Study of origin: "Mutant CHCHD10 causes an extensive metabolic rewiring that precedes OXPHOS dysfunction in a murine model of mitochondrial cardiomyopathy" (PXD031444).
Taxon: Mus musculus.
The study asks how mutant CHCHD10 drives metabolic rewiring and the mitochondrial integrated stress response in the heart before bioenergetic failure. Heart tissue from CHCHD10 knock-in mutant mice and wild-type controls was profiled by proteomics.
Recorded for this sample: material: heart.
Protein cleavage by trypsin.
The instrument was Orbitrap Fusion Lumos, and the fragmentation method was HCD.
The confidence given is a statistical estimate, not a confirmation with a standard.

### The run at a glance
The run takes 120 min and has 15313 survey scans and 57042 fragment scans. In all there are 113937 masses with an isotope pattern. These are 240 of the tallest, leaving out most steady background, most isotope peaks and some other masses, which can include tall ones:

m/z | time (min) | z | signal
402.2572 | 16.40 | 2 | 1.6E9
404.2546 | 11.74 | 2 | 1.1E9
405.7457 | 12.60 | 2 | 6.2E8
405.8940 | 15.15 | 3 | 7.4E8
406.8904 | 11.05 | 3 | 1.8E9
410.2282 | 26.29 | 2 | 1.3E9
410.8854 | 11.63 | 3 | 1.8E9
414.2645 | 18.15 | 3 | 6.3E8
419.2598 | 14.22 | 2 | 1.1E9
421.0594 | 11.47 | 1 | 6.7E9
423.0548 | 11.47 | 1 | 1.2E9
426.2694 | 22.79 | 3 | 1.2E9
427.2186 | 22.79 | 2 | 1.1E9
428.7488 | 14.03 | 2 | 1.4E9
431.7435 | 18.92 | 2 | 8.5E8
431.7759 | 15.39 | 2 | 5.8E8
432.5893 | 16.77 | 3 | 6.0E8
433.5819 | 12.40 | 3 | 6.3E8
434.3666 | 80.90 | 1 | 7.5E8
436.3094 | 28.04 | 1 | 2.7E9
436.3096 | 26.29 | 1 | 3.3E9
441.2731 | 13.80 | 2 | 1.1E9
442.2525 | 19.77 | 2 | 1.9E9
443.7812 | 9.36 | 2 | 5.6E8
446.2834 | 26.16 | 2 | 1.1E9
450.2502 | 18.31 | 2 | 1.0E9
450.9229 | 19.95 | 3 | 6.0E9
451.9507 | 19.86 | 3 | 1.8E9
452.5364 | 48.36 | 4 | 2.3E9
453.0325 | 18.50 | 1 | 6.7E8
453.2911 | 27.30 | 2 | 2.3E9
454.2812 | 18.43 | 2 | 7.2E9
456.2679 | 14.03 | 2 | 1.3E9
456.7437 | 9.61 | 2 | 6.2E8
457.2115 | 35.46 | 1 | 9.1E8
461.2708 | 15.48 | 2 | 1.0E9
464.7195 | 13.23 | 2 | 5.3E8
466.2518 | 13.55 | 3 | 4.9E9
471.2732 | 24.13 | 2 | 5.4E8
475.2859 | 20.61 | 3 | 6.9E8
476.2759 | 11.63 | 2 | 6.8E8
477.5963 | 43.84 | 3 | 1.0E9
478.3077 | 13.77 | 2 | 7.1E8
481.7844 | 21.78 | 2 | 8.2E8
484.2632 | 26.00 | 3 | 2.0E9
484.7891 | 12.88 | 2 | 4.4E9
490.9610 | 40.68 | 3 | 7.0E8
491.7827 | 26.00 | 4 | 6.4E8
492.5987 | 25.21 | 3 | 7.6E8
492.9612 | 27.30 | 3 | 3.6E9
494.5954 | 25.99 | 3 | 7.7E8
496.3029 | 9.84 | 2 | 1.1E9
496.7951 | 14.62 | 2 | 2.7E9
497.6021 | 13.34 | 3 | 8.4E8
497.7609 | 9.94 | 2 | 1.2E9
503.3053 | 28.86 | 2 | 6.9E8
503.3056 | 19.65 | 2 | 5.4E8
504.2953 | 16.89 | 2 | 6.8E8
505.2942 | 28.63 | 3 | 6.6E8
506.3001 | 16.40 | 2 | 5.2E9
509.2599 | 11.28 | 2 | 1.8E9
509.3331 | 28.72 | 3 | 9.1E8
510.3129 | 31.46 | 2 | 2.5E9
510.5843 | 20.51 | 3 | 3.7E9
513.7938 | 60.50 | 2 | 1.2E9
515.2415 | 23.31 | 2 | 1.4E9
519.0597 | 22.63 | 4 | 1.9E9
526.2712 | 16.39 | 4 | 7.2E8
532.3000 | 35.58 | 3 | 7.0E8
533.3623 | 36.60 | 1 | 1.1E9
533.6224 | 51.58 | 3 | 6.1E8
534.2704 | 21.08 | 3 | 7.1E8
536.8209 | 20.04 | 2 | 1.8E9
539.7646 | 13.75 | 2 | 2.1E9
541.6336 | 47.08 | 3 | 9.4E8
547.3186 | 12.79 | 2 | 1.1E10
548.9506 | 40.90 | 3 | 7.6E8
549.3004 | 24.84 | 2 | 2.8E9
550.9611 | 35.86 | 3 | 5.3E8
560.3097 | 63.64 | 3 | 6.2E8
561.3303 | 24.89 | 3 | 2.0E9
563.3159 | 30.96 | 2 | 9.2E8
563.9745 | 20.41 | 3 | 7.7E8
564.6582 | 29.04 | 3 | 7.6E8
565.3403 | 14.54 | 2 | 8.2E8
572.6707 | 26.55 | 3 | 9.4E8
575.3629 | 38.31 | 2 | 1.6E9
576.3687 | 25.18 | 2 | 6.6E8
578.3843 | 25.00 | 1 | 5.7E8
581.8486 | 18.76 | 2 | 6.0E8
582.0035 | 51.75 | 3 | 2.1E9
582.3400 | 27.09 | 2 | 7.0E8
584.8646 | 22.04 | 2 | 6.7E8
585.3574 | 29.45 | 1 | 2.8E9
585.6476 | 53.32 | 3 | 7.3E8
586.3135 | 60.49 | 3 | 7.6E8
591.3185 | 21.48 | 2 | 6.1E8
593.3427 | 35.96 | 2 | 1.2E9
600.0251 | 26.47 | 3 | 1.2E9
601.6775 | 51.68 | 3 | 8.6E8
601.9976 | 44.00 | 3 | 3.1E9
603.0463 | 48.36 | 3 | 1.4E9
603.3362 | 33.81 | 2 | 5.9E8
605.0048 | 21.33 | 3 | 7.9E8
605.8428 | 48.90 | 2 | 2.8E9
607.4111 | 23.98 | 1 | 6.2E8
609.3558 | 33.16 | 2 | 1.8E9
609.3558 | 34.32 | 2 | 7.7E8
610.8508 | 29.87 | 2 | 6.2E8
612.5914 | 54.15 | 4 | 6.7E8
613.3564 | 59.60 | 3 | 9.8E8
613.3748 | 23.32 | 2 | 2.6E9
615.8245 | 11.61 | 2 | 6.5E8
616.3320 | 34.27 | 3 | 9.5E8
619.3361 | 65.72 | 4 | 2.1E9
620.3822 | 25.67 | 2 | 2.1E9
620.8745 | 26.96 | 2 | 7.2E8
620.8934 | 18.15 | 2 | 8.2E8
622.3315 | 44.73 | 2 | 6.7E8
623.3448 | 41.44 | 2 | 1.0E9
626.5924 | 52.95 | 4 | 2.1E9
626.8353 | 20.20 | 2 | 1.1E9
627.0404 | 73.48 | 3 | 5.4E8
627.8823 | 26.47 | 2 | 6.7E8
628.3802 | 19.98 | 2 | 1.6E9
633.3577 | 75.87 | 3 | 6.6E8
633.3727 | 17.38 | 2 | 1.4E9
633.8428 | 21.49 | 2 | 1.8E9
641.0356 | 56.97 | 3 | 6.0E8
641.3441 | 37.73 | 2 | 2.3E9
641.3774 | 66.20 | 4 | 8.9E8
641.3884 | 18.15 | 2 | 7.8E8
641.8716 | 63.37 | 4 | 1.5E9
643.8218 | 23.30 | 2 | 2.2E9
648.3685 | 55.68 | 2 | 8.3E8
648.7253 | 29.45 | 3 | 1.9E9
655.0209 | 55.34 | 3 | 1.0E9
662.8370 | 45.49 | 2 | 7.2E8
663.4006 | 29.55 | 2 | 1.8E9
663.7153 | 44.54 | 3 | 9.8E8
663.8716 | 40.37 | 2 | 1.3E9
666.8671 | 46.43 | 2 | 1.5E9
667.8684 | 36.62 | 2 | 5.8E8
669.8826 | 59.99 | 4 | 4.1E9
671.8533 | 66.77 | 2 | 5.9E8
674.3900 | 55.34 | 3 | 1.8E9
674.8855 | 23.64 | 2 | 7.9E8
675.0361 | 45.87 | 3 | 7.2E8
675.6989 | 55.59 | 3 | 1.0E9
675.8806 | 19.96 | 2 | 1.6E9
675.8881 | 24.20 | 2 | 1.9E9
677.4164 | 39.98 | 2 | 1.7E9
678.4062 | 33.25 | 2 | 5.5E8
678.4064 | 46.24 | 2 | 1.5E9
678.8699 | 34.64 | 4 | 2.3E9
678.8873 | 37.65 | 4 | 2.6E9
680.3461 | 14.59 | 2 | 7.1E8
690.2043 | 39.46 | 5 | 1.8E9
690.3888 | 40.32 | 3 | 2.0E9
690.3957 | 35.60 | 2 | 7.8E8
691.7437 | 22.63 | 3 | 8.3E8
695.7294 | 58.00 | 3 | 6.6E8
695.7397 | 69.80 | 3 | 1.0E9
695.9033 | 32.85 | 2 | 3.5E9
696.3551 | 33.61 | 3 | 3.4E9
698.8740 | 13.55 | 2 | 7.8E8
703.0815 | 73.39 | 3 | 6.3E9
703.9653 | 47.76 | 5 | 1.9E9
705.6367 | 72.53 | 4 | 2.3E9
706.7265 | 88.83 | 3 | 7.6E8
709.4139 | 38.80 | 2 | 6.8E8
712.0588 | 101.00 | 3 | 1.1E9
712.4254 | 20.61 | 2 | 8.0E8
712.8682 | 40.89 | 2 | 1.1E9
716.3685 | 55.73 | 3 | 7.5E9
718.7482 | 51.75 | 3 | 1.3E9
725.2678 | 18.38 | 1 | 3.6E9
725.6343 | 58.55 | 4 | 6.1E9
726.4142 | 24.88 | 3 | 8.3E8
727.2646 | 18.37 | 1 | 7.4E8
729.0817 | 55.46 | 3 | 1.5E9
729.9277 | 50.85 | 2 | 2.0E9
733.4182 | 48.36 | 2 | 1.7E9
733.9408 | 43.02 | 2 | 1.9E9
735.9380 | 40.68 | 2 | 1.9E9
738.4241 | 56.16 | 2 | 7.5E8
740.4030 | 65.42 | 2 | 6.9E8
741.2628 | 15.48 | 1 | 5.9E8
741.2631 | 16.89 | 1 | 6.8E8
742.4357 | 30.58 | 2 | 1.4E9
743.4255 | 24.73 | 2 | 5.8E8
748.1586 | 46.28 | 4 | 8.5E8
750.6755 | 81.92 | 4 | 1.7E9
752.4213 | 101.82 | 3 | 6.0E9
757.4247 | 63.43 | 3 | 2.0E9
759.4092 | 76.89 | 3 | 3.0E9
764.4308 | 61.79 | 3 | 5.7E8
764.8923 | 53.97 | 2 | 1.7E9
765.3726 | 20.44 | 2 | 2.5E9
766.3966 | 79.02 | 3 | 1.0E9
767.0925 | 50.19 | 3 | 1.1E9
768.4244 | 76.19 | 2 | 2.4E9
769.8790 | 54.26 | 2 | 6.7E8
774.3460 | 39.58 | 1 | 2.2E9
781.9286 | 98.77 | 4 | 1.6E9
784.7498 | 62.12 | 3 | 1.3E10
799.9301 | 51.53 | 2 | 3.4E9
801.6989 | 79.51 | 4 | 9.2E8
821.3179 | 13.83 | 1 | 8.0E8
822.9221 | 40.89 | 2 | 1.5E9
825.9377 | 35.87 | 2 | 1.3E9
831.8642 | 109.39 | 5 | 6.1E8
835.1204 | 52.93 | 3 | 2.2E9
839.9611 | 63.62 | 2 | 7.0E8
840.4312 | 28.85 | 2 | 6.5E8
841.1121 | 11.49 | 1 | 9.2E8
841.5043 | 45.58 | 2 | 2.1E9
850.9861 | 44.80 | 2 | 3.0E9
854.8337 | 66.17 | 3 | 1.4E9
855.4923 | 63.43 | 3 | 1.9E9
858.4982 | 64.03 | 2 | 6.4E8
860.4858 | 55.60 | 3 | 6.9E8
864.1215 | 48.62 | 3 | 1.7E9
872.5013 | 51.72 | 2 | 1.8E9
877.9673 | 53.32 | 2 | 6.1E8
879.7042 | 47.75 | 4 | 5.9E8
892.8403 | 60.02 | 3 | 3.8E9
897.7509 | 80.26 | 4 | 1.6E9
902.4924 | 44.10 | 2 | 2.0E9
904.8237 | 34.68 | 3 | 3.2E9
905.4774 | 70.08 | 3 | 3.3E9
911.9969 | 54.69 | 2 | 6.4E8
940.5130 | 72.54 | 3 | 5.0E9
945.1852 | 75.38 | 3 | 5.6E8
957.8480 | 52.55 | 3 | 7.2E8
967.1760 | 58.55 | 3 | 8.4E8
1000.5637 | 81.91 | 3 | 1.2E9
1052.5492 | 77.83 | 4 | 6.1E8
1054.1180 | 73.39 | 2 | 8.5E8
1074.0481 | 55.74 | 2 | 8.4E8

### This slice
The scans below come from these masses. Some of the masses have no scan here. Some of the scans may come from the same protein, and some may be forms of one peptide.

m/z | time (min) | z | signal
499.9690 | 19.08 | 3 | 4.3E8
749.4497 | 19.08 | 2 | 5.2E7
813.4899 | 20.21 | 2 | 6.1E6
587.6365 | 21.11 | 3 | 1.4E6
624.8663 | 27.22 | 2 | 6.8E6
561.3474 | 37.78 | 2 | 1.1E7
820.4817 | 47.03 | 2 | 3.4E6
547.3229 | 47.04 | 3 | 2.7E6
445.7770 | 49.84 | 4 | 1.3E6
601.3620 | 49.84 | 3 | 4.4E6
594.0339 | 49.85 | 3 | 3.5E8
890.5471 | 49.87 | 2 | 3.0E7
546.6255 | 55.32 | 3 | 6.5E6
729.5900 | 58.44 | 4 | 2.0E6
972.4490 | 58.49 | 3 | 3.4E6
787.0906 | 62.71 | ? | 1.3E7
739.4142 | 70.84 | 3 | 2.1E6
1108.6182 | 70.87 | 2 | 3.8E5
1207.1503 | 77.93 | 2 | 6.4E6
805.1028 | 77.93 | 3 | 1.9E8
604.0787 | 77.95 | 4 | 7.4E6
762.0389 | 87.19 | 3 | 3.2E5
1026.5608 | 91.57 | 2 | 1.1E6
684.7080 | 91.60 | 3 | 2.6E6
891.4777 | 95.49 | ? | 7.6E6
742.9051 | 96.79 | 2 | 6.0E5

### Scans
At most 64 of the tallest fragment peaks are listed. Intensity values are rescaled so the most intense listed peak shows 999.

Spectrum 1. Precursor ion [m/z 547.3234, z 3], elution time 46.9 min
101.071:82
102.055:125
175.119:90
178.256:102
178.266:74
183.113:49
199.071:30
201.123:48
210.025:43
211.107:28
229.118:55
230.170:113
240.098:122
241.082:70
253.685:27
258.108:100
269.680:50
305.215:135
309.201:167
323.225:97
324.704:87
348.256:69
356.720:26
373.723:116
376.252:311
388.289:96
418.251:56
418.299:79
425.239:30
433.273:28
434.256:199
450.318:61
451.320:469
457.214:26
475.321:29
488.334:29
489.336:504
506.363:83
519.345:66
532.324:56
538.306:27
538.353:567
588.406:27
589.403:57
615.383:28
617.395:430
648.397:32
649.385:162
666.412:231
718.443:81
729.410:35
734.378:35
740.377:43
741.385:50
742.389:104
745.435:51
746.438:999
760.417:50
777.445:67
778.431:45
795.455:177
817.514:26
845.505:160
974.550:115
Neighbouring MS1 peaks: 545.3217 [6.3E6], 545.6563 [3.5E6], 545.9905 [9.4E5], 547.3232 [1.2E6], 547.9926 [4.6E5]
Putative peptide: [TMTpro]-ALQEVEQSK[TMTpro] [0.99]
Source protein: E3 ubiquitin-protein ligase TRIM47 (Trim47, Q8C0E3)
Peak assignments: 101.071: immonium Q | 102.055: immonium E | 201.123: EV-CO internal | 211.107: EV-H2O internal | 229.118: EV internal | 240.098: QE-H2O internal | 258.108: QE internal | 269.680: y2^2 | 305.215: whole tag | 324.704: y3-H2O^2 | 348.256: a1 | 376.252: b1 | 451.320: y1 | 489.336: b2 | 538.353: y2 | 589.403: a3 | 617.395: b3 | 648.397: y3-H2O | 649.385: y3-NH3 | 666.412: y3 | 718.443: a4 | 729.410: b4-NH3 | 746.438: b4 | 777.445: y4-H2O | 778.431: y4-NH3 | 795.455: y4 | 817.514: a5 | 845.505: b5 | 974.550: b6

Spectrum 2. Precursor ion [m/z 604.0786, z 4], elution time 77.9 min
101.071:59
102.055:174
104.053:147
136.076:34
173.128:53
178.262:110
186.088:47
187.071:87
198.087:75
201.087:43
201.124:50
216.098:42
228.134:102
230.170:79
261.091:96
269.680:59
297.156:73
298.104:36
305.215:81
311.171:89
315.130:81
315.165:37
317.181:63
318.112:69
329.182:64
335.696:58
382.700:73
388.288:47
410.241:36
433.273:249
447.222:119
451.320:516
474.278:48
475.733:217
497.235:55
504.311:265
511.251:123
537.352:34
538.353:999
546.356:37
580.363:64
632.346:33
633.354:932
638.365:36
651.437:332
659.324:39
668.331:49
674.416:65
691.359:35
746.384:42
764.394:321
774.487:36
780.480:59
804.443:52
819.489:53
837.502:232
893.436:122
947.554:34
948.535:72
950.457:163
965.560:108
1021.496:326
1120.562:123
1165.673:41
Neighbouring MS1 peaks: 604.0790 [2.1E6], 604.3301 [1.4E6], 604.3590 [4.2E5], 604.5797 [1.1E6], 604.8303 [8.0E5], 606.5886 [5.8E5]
Putative peptide: [TMTpro]-QAEMEGAVQSIQGELSK[TMTpro] [0.99]
Source protein: Caveolae-associated protein 1 (Cavin1, O54724)
Peak assignments: 101.071: immonium Q | 102.055: immonium E | 104.053: immonium M | 173.128: SI-CO internal | 186.088: QG internal | 187.071: EG internal | 198.087: QS-H2O internal | 201.087: AE internal | 201.124: SI internal | 216.098: QS internal | 228.134: VQ internal | 261.091: EM internal | 269.680: y2^2 | 297.156: VQS-H2O internal | 305.215: whole tag | 311.171: QSI-H2O internal | 315.130: QGE internal | 315.165: VQS internal | 318.112: MEG internal | 329.182: QSI internal | 433.273: b1 | 451.320: y1 | 474.278: y6-H2O^2 | 504.311: b2 | 538.353: y2 | 633.354: b3 | 638.365: y9-H2O^2 | 651.437: y3 | 746.384: b4-H2O | 764.394: b4 | 780.480: y4 | 819.489: y5-H2O | 837.502: y5 | 893.436: b5 | 947.554: y6-H2O | 948.535: y6-NH3 | 950.457: b6 | 965.560: y6 | 1021.496: b7 | 1120.562: b8 | 1165.673: y8

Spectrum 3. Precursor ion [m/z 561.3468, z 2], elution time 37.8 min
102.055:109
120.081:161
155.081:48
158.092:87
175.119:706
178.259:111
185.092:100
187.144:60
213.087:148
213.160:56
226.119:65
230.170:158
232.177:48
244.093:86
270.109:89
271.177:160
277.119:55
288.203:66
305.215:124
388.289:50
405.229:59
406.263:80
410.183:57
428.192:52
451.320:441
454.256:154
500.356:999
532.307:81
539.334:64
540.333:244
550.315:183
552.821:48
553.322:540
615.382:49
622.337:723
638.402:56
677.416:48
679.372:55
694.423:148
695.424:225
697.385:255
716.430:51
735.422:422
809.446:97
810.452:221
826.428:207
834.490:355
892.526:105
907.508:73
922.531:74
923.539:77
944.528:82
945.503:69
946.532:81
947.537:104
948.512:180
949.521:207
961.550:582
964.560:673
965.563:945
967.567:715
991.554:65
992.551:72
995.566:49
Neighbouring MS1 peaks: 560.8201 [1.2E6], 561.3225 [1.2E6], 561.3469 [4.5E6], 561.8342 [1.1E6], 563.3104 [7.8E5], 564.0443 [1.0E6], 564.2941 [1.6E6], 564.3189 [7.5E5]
Putative peptide: [TMTpro]-TTDIVIR [0.99]
Source protein: (E3-independent) E2 ubiquitin-conjugating enzyme UBE2O (Ube2o, Q6ZPJ3)
Peak assignments: 158.092: y1-NH3 | 175.119: y1 | 271.177: y2-NH3 | 288.203: y2 | 305.215: whole tag | 406.263: b1 | 500.356: y4 | 615.382: y5 | 622.337: b3 | 716.430: y6 | 735.422: b4 | 834.490: b5

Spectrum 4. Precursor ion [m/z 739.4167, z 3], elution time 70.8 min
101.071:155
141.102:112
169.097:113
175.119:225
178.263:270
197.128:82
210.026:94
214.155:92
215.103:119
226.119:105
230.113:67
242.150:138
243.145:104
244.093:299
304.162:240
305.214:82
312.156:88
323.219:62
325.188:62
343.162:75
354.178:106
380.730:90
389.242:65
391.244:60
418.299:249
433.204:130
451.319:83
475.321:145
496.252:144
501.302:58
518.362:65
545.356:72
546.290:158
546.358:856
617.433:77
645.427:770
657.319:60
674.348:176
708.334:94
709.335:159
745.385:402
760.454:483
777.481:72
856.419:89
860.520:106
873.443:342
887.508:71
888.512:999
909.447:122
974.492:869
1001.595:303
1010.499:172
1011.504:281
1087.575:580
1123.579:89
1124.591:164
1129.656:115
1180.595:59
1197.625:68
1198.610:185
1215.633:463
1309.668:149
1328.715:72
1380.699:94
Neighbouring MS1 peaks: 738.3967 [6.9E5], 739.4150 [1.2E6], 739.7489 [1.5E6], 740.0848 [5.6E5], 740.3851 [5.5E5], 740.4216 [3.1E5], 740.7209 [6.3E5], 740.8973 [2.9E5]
Putative peptide: [TMTpro]-IGAVDQIQLTQAQLEER [0.99]
Source protein: Caveolae-associated protein 1 (Cavin1, O54724)
Peak assignments: 101.071: immonium Q | 175.119: y1 | 214.155: QI-CO internal | 215.103: VD internal | 230.113: TQ internal | 242.150: QI internal | 244.093: DQ internal | 304.162: y2 | 305.214: whole tag | 343.162: VDQ internal | 418.299: b1 | 433.204: y3 | 475.321: b2 | 518.362: a3 | 546.290: y4 | 546.358: b3 | 617.433: a4 | 645.427: b4 | 657.319: y5-NH3 | 674.348: y5 | 745.385: y6 | 760.454: b5 | 856.419: y7-NH3 | 860.520: a6 | 873.443: y7 | 888.512: b6 | 974.492: y8 | 1001.595: b7 | 1087.575: y9 | 1129.656: b8 | 1197.625: y10-H2O | 1198.610: y10-NH3 | 1215.633: y10 | 1328.715: y11

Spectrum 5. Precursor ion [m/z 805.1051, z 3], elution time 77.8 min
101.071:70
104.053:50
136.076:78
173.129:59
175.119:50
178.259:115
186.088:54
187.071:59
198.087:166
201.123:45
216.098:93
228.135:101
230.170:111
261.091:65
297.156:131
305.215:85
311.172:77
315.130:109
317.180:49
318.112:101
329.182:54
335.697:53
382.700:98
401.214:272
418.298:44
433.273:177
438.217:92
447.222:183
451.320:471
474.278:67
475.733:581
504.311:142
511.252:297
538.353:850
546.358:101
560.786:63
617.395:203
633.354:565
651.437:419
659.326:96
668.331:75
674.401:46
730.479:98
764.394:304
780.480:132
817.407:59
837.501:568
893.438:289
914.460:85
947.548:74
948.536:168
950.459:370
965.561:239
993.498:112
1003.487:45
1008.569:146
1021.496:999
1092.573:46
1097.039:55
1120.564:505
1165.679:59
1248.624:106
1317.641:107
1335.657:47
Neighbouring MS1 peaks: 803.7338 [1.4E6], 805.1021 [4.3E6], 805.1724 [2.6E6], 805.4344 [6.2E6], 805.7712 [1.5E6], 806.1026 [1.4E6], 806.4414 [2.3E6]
The same neutral mass as scan 2, in a different charge state and at about the same time. Recurring here: scan 2's b8, y1, y2, y3, y4, y5, y6 and y8.
Putative peptide: [TMTpro]-QAEMEGAVQSIQGELSK[TMTpro] [0.99]
Source protein: Caveolae-associated protein 1 (Cavin1, O54724)
Peak assignments: 101.071: immonium Q | 104.053: immonium M | 173.129: SI-CO internal | 186.088: QG internal | 187.071: EG internal | 198.087: QS-H2O internal | 201.123: SI internal | 216.098: QS internal | 228.135: VQ internal | 261.091: EM internal | 305.215: whole tag | 311.172: QSI-H2O internal | 315.130: QGE internal | 318.112: MEG internal | 329.182: QSI internal | 433.273: b1 | 451.320: y1 | 474.278: y6-H2O^2 | 504.311: b2 | 538.353: y2 | 633.354: b3 | 651.437: y3 | 764.394: b4 | 780.480: y4 | 837.501: y5 | 893.438: b5 | 947.548: y6-H2O | 948.536: y6-NH3 | 950.459: b6 | 965.561: y6 | 993.498: a7 | 1003.487: b7-H2O | 1021.496: b7 | 1092.573: a8 | 1120.564: b8 | 1165.679: y8 | 1248.624: b9 | 1317.641: b10-H2O | 1335.657: b10

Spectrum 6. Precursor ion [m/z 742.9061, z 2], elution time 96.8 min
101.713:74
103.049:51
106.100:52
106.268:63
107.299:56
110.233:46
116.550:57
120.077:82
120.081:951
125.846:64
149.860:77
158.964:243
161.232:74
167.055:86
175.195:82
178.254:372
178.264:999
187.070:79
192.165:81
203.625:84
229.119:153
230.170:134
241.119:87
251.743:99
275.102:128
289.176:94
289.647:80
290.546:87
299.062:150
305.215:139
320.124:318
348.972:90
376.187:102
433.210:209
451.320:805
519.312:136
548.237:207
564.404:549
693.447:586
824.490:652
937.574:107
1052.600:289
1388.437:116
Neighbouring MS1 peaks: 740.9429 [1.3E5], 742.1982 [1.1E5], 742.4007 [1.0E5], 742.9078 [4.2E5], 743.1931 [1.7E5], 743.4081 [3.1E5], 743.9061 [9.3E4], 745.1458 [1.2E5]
Putative peptide: [Acetyl]-M[Oxidation]ASSILEMIK[TMTpro] [0.85]
Source protein: Tripartite motif-containing 30B (Trim30b, E9PVL6)
Peak assignments: 305.215: whole tag | 320.124: a3 | 451.320: y1 | 548.237: b5 | 564.404: y2 | 824.490: y4 | 937.574: y5

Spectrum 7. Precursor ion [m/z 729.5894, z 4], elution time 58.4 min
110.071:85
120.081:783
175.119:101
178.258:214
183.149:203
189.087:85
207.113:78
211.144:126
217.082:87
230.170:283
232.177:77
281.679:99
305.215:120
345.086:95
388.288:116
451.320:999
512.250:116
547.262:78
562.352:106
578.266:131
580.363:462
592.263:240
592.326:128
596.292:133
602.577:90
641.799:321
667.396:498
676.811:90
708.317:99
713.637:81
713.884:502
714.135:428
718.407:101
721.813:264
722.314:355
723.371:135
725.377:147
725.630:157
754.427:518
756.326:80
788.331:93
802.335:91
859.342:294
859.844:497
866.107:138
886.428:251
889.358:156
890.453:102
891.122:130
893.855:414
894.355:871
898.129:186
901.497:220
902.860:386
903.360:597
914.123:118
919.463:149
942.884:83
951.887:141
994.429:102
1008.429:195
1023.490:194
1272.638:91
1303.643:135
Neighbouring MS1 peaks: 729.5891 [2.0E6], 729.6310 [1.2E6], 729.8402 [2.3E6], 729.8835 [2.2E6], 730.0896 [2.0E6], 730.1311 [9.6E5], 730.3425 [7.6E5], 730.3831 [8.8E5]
Putative peptide: [TMTpro]-ETGMYHC[Carbamidomethyl]VC[Carbamidomethyl]C[Carbamidomethyl]DSPLFSSEK[TMTpro] [0.99]
Source protein: Methionine-R-sulfoxide reductase B2, mitochondrial (Msrb2, Q78J03)
Peak assignments: 110.071: immonium H | 120.081: immonium F | 183.149: PL-CO internal | 189.087: SE-CO internal | 211.144: PL internal | 217.082: SE internal | 281.679: y2-H2O^2 | 305.215: whole tag | 451.320: y1 | 512.250: b6^2 | 562.352: y2-H2O | 580.363: y2 | 592.263: b7^2 | 592.326: b3 | 641.799: b8^2 | 667.396: y3 | 721.813: b9^2 | 722.314: b9^2 isotope | 723.371: b4 | 754.427: y4 | 859.342: b11^2 | 859.844: b11^2 isotope | 886.428: b5 | 893.855: b12-H2O^2 | 894.355: b12-H2O^2 isotope | 901.497: y5 | 902.860: b12^2 | 903.360: b12^2 isotope | 1023.490: b6

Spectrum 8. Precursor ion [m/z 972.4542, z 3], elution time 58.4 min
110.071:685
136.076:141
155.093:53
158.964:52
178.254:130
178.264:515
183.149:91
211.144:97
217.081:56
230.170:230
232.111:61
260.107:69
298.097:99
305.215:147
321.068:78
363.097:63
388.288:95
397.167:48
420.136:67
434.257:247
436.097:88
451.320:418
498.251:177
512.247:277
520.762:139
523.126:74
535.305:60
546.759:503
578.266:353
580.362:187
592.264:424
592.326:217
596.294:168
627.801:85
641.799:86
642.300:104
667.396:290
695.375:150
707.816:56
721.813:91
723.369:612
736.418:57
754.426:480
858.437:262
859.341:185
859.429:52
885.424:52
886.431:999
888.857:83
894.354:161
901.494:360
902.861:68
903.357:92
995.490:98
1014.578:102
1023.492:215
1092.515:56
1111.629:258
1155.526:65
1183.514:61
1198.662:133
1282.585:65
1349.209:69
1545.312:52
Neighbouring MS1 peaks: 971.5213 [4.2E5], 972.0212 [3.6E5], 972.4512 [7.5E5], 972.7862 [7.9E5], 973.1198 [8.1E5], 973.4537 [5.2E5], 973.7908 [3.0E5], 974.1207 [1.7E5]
Same neutral mass as scan 7, in a different charge state and at about the same time. The peaks in common include scan 7's b9^2, b11^2, b12^2, y1, y2, y3, y4 and y5.
Putative peptide: [TMTpro]-ETGMYHC[Carbamidomethyl]VC[Carbamidomethyl]C[Carbamidomethyl]DSPLFSSEK[TMTpro] [0.99]
Source protein: Methionine-R-sulfoxide reductase B2, mitochondrial (Msrb2, Q78J03)
Peak assignments: 110.071: immonium H | 136.076: immonium Y | 183.149: PL-CO internal | 211.144: PL internal | 217.081: SE internal | 232.111: C[Carbamidomethyl]V-CO internal | 260.107: C[Carbamidomethyl]V internal | 298.097: HC[Carbamidomethyl] internal | 305.215: whole tag | 321.068: C[Carbamidomethyl]C[Carbamidomethyl] internal | 363.097: C[Carbamidomethyl]DS internal | 397.167: HC[Carbamidomethyl]V internal | 420.136: C[Carbamidomethyl]VC[Carbamidomethyl] internal | 434.257: b1 | 436.097: C[Carbamidomethyl]C[Carbamidomethyl]D internal | 451.320: y1 | 512.247: b6^2 | 523.126: C[Carbamidomethyl]C[Carbamidomethyl]DS internal | 535.305: b2 | 580.362: y2 | 592.264: b7^2 | 592.326: b3 | 641.799: b8^2 | 642.300: b8^2 isotope | 667.396: y3 | 695.375: a4 | 721.813: b9^2 | 723.369: b4 | 736.418: y4-H2O | 754.426: y4 | 858.437: a5 | 859.341: b11^2 | 886.431: b5 | 901.494: y5 | 902.861: b12^2 | 903.357: b12^2 isotope | 995.490: a6 | 1014.578: y6 | 1023.492: b6 | 1111.629: y7 | 1155.526: a7 | 1183.514: b7 | 1198.662: y8 | 1282.585: b8

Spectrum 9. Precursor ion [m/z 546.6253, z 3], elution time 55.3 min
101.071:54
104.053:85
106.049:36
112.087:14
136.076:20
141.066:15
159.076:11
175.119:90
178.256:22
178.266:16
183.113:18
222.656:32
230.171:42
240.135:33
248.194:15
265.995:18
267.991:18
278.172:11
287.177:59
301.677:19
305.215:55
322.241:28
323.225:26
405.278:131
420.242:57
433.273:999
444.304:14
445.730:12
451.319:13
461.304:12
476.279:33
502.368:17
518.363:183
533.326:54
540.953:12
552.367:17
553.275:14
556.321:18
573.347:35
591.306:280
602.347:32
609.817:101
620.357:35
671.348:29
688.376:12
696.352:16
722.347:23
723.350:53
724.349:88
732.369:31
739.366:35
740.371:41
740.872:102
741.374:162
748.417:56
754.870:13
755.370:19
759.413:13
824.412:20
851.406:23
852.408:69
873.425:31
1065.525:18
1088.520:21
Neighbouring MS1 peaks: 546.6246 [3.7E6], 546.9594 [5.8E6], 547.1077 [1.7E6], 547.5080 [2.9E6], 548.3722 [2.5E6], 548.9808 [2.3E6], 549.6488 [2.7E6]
Putative peptide: [TMTpro]-DLSQMADELRR [0.99]
Source protein: N-terminal amino-acid N(alpha)-acetyltransferase NatA (Naa12, Q9CQX6)
Peak assignments: 101.071: immonium Q | 104.053: immonium M | 112.087: immonium R-NH3 | 175.119: y1 | 222.656: y3^2 | 278.172: y4-H2O^2 | 287.177: y4^2 | 305.215: whole tag | 420.242: b1 | 444.304: y3 | 445.730: y7^2 | 533.326: b2 | 540.953: parent-NH3^3 | 553.275: y9^2 | 556.321: y4-NH3 | 573.347: y4 | 602.347: b3-H2O | 609.817: y10^2 | 620.357: b3 | 671.348: y5-NH3 | 688.376: y5 | 748.417: b4 | 759.413: y6 | 873.425: y7-NH3 | 1065.525: b7 | 1088.520: y9-NH3

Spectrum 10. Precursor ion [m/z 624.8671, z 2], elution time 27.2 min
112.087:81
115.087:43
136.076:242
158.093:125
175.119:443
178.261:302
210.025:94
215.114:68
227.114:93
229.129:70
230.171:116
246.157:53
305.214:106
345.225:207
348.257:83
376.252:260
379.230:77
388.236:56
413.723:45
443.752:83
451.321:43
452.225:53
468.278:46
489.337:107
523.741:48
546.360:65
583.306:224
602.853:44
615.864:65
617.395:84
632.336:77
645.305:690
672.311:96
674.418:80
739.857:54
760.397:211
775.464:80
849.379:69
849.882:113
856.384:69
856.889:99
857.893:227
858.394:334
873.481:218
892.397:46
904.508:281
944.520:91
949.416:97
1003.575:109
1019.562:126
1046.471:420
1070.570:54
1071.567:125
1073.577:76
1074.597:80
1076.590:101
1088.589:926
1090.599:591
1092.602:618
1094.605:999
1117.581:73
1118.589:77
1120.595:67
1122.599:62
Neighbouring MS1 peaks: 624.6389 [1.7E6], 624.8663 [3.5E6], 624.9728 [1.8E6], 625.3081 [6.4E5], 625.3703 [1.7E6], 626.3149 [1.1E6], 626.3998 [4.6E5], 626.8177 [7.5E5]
Putative peptide: [TMTpro]-ALGAGTEVAR [0.99]
Source protein: EH domain-binding protein 1-like protein 1 (Ehbp1l1, Q99MS7)
Peak assignments: 112.087: immonium R-NH3 | 158.093: y1-NH3 | 175.119: y1 | 229.129: y2-NH3 | 246.157: y2 | 305.214: whole tag | 345.225: y3 | 348.257: a1 | 376.252: b1 | 489.337: b2 | 546.360: b3 | 615.864: parent-H2O^2 | 617.395: b4 | 632.336: y6 | 674.418: b5 | 760.397: y8 | 775.464: b6 | 873.481: y9 | 904.508: b7 | 1003.575: b8

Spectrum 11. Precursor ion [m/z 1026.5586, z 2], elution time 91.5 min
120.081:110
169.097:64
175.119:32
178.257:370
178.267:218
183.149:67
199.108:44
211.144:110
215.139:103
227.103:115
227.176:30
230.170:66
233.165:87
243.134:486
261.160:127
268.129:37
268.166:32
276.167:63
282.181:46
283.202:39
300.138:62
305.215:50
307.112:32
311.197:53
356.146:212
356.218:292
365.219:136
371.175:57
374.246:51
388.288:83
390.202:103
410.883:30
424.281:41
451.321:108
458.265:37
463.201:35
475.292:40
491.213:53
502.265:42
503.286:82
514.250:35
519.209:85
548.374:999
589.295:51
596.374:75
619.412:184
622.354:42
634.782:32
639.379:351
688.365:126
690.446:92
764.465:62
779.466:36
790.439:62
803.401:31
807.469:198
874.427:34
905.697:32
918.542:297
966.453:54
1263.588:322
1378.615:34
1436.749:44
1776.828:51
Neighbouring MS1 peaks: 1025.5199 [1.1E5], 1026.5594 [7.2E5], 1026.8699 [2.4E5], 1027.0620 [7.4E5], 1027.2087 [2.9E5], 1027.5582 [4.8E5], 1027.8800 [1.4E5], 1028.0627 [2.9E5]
Putative peptide: LELFLPEEYPMAAPK[TMTpro] [0.99]
Source protein: Ubiquitin-conjugating enzyme E2 N (Ube2n, P61089)
Peak assignments: 120.081: immonium F | 215.139: a2 | 243.134: b2 | 300.138: PMA internal | 305.215: whole tag | 356.146: PEE internal | 356.218: b3 | 371.175: PMAA internal | 374.246: LFL internal | 390.202: ELF internal | 451.321: y1 | 463.201: YPMA internal | 475.292: a4 | 503.286: b4 | 519.209: PEEY internal | 548.374: y2 | 619.412: y3 | 690.446: y4 | 918.542: y6 | 1436.749: y10

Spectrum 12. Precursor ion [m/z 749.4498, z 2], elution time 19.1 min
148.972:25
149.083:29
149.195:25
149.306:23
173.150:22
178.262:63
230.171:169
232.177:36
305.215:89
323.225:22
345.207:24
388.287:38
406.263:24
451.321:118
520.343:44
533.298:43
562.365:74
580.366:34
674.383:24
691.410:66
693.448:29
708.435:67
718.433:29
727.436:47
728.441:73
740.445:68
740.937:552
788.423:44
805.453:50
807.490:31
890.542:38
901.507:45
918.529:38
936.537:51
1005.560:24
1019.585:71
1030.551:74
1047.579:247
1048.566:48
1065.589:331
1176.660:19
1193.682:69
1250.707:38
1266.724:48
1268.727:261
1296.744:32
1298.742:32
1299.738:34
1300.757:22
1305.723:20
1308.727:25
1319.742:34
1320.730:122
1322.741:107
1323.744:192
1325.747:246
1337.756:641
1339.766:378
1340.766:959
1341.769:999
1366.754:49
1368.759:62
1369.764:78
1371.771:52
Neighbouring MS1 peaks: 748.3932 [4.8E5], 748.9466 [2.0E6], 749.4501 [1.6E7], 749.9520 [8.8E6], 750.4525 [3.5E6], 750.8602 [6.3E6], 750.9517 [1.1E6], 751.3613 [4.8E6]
Putative peptide: [TMTpro]-TRENLEK[TMTpro] [0.99]
Source protein: Caveolae-associated protein 1 (Cavin1, O54724)
Peak assignments: 305.215: whole tag | 406.263: b1 | 451.321: y1 | 562.365: b2 | 580.366: y2 | 674.383: b3-NH3 | 691.410: b3 | 693.448: y3 | 740.445: parent-H2O^2 | 740.937: parent-NH3^2 | 788.423: b4-NH3 | 805.453: b4 | 807.490: y4 | 890.542: a5 | 901.507: b5-NH3 | 918.529: b5 | 936.537: y5 | 1019.585: a6 | 1030.551: b6-NH3 | 1047.579: b6

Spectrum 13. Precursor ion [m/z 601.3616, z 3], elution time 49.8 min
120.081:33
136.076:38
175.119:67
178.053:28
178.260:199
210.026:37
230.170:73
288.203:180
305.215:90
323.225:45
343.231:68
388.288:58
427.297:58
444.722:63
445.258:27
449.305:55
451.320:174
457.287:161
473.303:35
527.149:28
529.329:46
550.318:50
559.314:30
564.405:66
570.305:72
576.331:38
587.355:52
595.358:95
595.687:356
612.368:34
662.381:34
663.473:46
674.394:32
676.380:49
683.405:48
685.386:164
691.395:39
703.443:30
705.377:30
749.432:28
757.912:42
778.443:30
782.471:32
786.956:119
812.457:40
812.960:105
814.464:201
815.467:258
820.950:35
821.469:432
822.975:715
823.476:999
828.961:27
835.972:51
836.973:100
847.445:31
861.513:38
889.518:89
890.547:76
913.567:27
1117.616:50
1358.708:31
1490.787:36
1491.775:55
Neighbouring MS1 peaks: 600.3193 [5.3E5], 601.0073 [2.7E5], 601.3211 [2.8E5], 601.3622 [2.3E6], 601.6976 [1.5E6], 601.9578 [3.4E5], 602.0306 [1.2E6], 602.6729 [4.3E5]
Putative peptide: [TMTpro]-IREGEVEVLK[TMTpro] and a sodium ion in place of a proton (+21.982 Da), position not fixed by the fragments [0.45]
Source protein: Caveolae-associated protein 1 (Cavin1, O54724), if the peptide is right
Peak assignments: 305.215: whole tag | 445.258: b5^2 | 451.320: y1 | 457.287: y5^2 | 550.318: y7^2 | 564.405: y2 | 570.305: b7^2 | 595.358: parent-H2O^3 | 595.687: parent-NH3^3 | 663.473: y3 | 676.380: b9^2 | 703.443: b3 | 913.567: y5

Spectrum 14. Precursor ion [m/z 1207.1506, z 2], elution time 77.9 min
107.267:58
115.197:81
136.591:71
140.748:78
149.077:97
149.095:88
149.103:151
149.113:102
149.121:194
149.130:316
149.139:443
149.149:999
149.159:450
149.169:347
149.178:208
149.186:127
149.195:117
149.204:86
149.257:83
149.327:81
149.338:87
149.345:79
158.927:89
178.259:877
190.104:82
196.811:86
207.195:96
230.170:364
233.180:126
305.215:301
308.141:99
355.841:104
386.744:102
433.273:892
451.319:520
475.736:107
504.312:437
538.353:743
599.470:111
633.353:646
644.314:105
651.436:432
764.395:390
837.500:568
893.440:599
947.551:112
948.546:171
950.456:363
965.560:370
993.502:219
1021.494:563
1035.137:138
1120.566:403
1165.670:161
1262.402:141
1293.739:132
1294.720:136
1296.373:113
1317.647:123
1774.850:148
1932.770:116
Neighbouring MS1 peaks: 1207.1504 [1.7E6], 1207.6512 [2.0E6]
Same neutral mass as scan 2, at another charge and at about the same time. Recurring here: scan 2's b7, b8, y1, y2, y3, y5, y6 and y8.
Putative peptide: [TMTpro]-QAEMEGAVQSIQGELSK[TMTpro] [0.99]
Source protein: Caveolae-associated protein 1 (Cavin1, O54724)
Peak assignments: 305.215: whole tag | 433.273: b1 | 451.319: y1 | 504.312: b2 | 538.353: y2 | 633.353: b3 | 651.436: y3 | 764.395: b4 | 837.500: y5 | 893.440: b5 | 947.551: y6-H2O | 950.456: b6 | 965.560: y6 | 993.502: a7 | 1021.494: b7 | 1120.566: b8 | 1165.670: y8 | 1293.739: y9 | 1317.647: b10-H2O

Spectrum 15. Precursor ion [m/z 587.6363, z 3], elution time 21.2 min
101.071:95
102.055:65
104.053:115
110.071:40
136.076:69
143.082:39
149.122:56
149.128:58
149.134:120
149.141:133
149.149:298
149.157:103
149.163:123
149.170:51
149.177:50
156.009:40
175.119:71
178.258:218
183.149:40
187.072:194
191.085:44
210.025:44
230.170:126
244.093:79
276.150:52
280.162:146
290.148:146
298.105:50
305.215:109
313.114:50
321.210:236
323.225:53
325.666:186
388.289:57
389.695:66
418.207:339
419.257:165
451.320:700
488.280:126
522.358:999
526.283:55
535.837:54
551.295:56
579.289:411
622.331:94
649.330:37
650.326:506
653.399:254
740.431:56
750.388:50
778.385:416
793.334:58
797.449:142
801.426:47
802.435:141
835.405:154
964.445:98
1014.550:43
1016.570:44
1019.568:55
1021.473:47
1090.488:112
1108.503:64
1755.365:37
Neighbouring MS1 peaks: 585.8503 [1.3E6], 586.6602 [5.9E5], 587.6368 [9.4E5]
Putative peptide: [TMTpro]-NC[Carbamidomethyl]AQGEGSMAK[TMTpro] [0.99]
Source protein: (E3-independent) E2 ubiquitin-conjugating enzyme UBE2O (Ube2o, Q6ZPJ3)
Peak assignments: 101.071: immonium Q | 102.055: immonium E | 104.053: immonium M | 187.072: GE internal | 244.093: GEG internal | 305.215: whole tag | 419.257: b1 | 451.320: y1 | 522.358: y2 | 551.295: a2 | 579.289: b2 | 622.331: a3 | 650.326: b3 | 653.399: y3 | 740.431: y4 | 750.388: a4 | 778.385: b4 | 797.449: y5 | 835.405: b5 | 964.445: b6 | 1021.473: b7 | 1090.488: b8-H2O | 1108.503: b8

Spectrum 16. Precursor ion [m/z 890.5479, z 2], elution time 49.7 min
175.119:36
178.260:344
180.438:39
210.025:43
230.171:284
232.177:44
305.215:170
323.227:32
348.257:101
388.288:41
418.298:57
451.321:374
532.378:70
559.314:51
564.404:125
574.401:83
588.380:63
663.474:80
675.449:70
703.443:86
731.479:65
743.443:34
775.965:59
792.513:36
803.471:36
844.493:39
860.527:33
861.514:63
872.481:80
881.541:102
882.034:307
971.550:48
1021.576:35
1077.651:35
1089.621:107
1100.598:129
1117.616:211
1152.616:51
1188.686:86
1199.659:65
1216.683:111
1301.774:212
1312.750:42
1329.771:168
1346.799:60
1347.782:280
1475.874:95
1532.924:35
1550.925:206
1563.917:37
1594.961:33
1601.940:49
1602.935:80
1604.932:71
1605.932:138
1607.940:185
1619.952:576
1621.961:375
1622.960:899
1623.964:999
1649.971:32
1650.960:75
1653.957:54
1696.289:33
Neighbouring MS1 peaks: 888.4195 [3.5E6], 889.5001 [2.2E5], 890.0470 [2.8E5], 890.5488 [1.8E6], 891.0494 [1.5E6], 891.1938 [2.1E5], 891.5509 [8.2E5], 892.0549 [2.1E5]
Putative peptide: [TMTpro]-IREGEVEVLK[TMTpro] [0.99]
Source protein: Caveolae-associated protein 1 (Cavin1, O54724)
Peak assignments: 305.215: whole tag | 418.298: b1 | 451.321: y1 | 559.314: b7^2 | 564.404: y2 | 574.401: b2 | 663.474: y3 | 675.449: a3 | 703.443: b3 | 743.443: b4-NH3 | 792.513: y4 | 872.481: b5-NH3 | 881.541: parent-H2O^2 | 882.034: parent-NH3^2 | 971.550: b6-NH3 | 1077.651: y7 | 1089.621: a7 | 1100.598: b7-NH3 | 1117.616: b7 | 1188.686: y8-H2O | 1199.659: b8-NH3 | 1216.683: b8 | 1301.774: a9 | 1312.750: b9-NH3 | 1329.771: b9

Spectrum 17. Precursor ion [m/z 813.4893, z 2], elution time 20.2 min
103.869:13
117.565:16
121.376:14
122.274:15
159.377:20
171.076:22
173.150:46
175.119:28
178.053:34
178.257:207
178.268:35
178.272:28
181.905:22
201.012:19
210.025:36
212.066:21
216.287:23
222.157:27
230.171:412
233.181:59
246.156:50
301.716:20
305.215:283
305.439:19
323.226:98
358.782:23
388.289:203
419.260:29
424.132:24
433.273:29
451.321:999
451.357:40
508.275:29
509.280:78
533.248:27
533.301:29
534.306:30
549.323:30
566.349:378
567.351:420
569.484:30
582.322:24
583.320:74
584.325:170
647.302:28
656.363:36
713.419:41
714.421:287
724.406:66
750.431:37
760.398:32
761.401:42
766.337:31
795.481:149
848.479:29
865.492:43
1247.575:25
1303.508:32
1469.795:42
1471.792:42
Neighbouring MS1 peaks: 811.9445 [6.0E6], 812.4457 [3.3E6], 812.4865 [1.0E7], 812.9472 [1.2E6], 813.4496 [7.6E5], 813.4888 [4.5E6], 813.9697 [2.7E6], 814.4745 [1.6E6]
Putative peptide: unassigned

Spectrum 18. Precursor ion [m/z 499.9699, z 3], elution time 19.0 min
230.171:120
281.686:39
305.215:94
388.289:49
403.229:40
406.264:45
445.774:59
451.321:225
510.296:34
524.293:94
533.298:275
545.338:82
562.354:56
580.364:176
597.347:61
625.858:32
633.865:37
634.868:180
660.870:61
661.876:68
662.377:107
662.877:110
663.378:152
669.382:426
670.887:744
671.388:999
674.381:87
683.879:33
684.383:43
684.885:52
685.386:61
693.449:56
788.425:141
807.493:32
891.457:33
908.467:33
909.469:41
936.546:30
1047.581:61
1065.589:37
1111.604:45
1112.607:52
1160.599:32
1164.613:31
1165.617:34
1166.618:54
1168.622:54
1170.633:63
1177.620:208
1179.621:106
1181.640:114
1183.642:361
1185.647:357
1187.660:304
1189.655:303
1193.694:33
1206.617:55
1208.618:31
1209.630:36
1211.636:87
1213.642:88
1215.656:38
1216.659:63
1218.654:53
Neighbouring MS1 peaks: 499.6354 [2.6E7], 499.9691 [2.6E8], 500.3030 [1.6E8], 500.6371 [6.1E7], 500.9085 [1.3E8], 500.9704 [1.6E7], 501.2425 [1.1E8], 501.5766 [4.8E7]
Same neutral mass as scan 12, in a different charge state and at about the same time. The peaks in common include scan 12's b1, b6, y1, y2, y3 and y4.
Putative peptide: [TMTpro]-TRENLEK[TMTpro] [0.99]
Source protein: Caveolae-associated protein 1 (Cavin1, O54724)
Peak assignments: 281.686: b2^2 | 305.215: whole tag | 403.229: b4^2 | 406.264: b1 | 451.321: y1 | 524.293: b6^2 | 545.338: b2-NH3 | 562.354: y2-H2O | 580.364: y2 | 674.381: b3-NH3 | 693.449: y3 | 788.425: b4-NH3 | 807.493: y4 | 1047.581: b6

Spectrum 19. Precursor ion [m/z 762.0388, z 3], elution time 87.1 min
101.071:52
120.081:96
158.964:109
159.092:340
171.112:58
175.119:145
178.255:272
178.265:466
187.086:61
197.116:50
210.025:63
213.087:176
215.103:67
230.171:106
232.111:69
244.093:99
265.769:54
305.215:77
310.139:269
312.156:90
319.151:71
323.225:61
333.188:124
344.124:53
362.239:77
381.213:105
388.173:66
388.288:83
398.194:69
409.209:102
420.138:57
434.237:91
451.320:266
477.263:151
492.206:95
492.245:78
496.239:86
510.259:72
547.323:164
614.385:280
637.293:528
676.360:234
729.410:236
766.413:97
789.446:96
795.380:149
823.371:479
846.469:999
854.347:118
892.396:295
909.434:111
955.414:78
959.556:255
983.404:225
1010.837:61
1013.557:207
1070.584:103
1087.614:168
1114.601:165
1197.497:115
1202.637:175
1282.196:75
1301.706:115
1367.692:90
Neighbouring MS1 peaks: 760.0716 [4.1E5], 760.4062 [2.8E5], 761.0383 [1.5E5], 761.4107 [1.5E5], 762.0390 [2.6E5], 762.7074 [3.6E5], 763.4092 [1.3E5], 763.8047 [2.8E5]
Putative peptide: [TMTpro]-GDC[Carbamidomethyl]WC[Carbamidomethyl]VDQLGLELTGTR [0.99]
Source protein: Testican-2 (Spock2, Q9ER58)
Peak assignments: 101.071: immonium Q | 159.092: immonium W | 171.112: LG internal | 175.119: y1 | 215.103: VD internal | 244.093: DQ internal | 305.215: whole tag | 333.188: y3 | 362.239: b1 | 434.237: y4 | 477.263: b2 | 547.323: y5 | 637.293: b3 | 676.360: y6 | 789.446: y7 | 795.380: a4 | 823.371: b4 | 846.469: y8 | 955.414: a5 | 959.556: y9 | 983.404: b5 | 1070.584: y10-NH3 | 1087.614: y10 | 1197.497: b7 | 1202.637: y11 | 1301.706: y12

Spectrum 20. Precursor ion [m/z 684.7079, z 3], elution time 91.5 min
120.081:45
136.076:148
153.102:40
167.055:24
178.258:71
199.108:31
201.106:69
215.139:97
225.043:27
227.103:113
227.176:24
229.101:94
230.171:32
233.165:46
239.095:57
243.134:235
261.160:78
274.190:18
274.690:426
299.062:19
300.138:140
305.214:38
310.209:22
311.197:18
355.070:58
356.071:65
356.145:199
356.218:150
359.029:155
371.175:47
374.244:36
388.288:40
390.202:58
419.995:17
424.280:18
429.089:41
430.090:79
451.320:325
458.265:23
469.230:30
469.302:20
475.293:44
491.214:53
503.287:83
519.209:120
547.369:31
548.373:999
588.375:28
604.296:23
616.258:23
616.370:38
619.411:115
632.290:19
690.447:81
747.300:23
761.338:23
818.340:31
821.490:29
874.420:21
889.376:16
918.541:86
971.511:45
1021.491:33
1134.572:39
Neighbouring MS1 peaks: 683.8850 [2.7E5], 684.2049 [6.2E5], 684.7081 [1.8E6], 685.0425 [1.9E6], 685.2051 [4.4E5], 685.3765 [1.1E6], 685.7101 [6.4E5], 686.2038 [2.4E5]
The same neutral mass as scan 11, in a different charge state and at about the same time. The peaks in common include that scan's b2, b3, b4, y1, y2, y3, y4 and y6.
Putative peptide: LELFLPEEYPMAAPK[TMTpro] [0.99]
Source protein: Ubiquitin-conjugating enzyme E2 N (Ube2n, P61089)
Peak assignments: 120.081: immonium F | 136.076: immonium Y | 199.108: PE-CO internal | 201.106: PM-CO internal | 215.139: a2 | 227.103: PE internal | 229.101: PM internal | 233.165: LF-CO internal | 243.134: b2 | 261.160: LF internal | 274.690: y2^2 | 300.138: PMA internal | 305.214: whole tag | 310.209: y3^2 | 356.145: PEE internal | 356.218: b3 | 371.175: PMAA internal | 374.244: LFL internal | 390.202: ELF internal | 451.320: y1 | 469.230: LPEE internal | 475.293: a4 | 503.287: b4 | 519.209: PEEY internal | 548.373: y2 | 588.375: a5 | 616.258: PEEYP internal | 616.370: b5 | 619.411: y3 | 690.447: y4 | 747.300: PEEYPM internal | 821.490: y5 | 918.541: y6 | 971.511: b8 | 1134.572: b9

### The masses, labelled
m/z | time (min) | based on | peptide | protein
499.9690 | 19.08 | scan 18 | [TMTpro]-TRENLEK[TMTpro] | Cavin1
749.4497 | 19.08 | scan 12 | [TMTpro]-TRENLEK[TMTpro] | Cavin1
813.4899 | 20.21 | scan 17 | unassigned | -
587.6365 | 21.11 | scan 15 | [TMTpro]-NC[Carbamidomethyl]AQGEGSMAK[TMTpro] | Ube2o
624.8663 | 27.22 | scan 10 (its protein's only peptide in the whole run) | [TMTpro]-ALGAGTEVAR | Ehbp1l1 (rests on one peptide)
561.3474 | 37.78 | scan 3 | [TMTpro]-TTDIVIR | Ube2o
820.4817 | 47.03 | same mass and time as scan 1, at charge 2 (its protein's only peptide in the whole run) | [TMTpro]-ALQEVEQSK[TMTpro] | Trim47 (rests on one peptide)
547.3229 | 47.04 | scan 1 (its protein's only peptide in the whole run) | [TMTpro]-ALQEVEQSK[TMTpro] | Trim47 (rests on one peptide)
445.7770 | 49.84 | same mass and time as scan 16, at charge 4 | [TMTpro]-IREGEVEVLK[TMTpro] | Cavin1
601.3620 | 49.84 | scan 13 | [TMTpro]-IREGEVEVLK[TMTpro] with a sodium ion in place of a proton (+21.982 Da) (unlocalised) (only a guess) | Cavin1, if the peptide is right
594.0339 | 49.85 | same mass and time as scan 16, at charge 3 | [TMTpro]-IREGEVEVLK[TMTpro] | Cavin1
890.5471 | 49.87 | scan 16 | [TMTpro]-IREGEVEVLK[TMTpro] | Cavin1
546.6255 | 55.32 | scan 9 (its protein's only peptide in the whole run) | [TMTpro]-DLSQMADELRR | Naa12 (rests on one peptide)
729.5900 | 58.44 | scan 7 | [TMTpro]-ETGMYHC[Carbamidomethyl]VC[Carbamidomethyl]C[Carbamidomethyl]DSPLFSSEK[TMTpro] | Msrb2
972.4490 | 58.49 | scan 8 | [TMTpro]-ETGMYHC[Carbamidomethyl]VC[Carbamidomethyl]C[Carbamidomethyl]DSPLFSSEK[TMTpro] | Msrb2
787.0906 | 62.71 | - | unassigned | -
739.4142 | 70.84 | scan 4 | [TMTpro]-IGAVDQIQLTQAQLEER | Cavin1
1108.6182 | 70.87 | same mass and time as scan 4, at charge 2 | [TMTpro]-IGAVDQIQLTQAQLEER | Cavin1
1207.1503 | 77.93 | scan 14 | [TMTpro]-QAEMEGAVQSIQGELSK[TMTpro] | Cavin1
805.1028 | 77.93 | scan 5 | [TMTpro]-QAEMEGAVQSIQGELSK[TMTpro] | Cavin1
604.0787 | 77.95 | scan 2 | [TMTpro]-QAEMEGAVQSIQGELSK[TMTpro] | Cavin1
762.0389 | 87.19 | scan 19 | [TMTpro]-GDC[Carbamidomethyl]WC[Carbamidomethyl]VDQLGLELTGTR | Spock2
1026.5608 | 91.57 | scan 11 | LELFLPEEYPMAAPK[TMTpro] | Ube2n
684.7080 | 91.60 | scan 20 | LELFLPEEYPMAAPK[TMTpro] | Ube2n
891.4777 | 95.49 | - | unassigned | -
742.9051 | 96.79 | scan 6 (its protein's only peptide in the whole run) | [Acetyl]-M[Oxidation]ASSILEMIK[TMTpro] | Trim30b (rests on one peptide)

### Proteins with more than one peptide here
- Scans 2, 4, 5, 12, 14, 16 and 18: 4 peptides of Caveolae-associated protein 1 (Cavin1, O54724). These scans cover residues 64-97, 250-256 and 330-339 of its 392 residues. Scan 13 may belong here too.
- Scans 3 and 15: 2 peptides of (E3-independent) E2 ubiquitin-conjugating enzyme UBE2O (Ube2o, Q6ZPJ3). These scans cover residues 369-379 and 650-656 of its 1288 residues.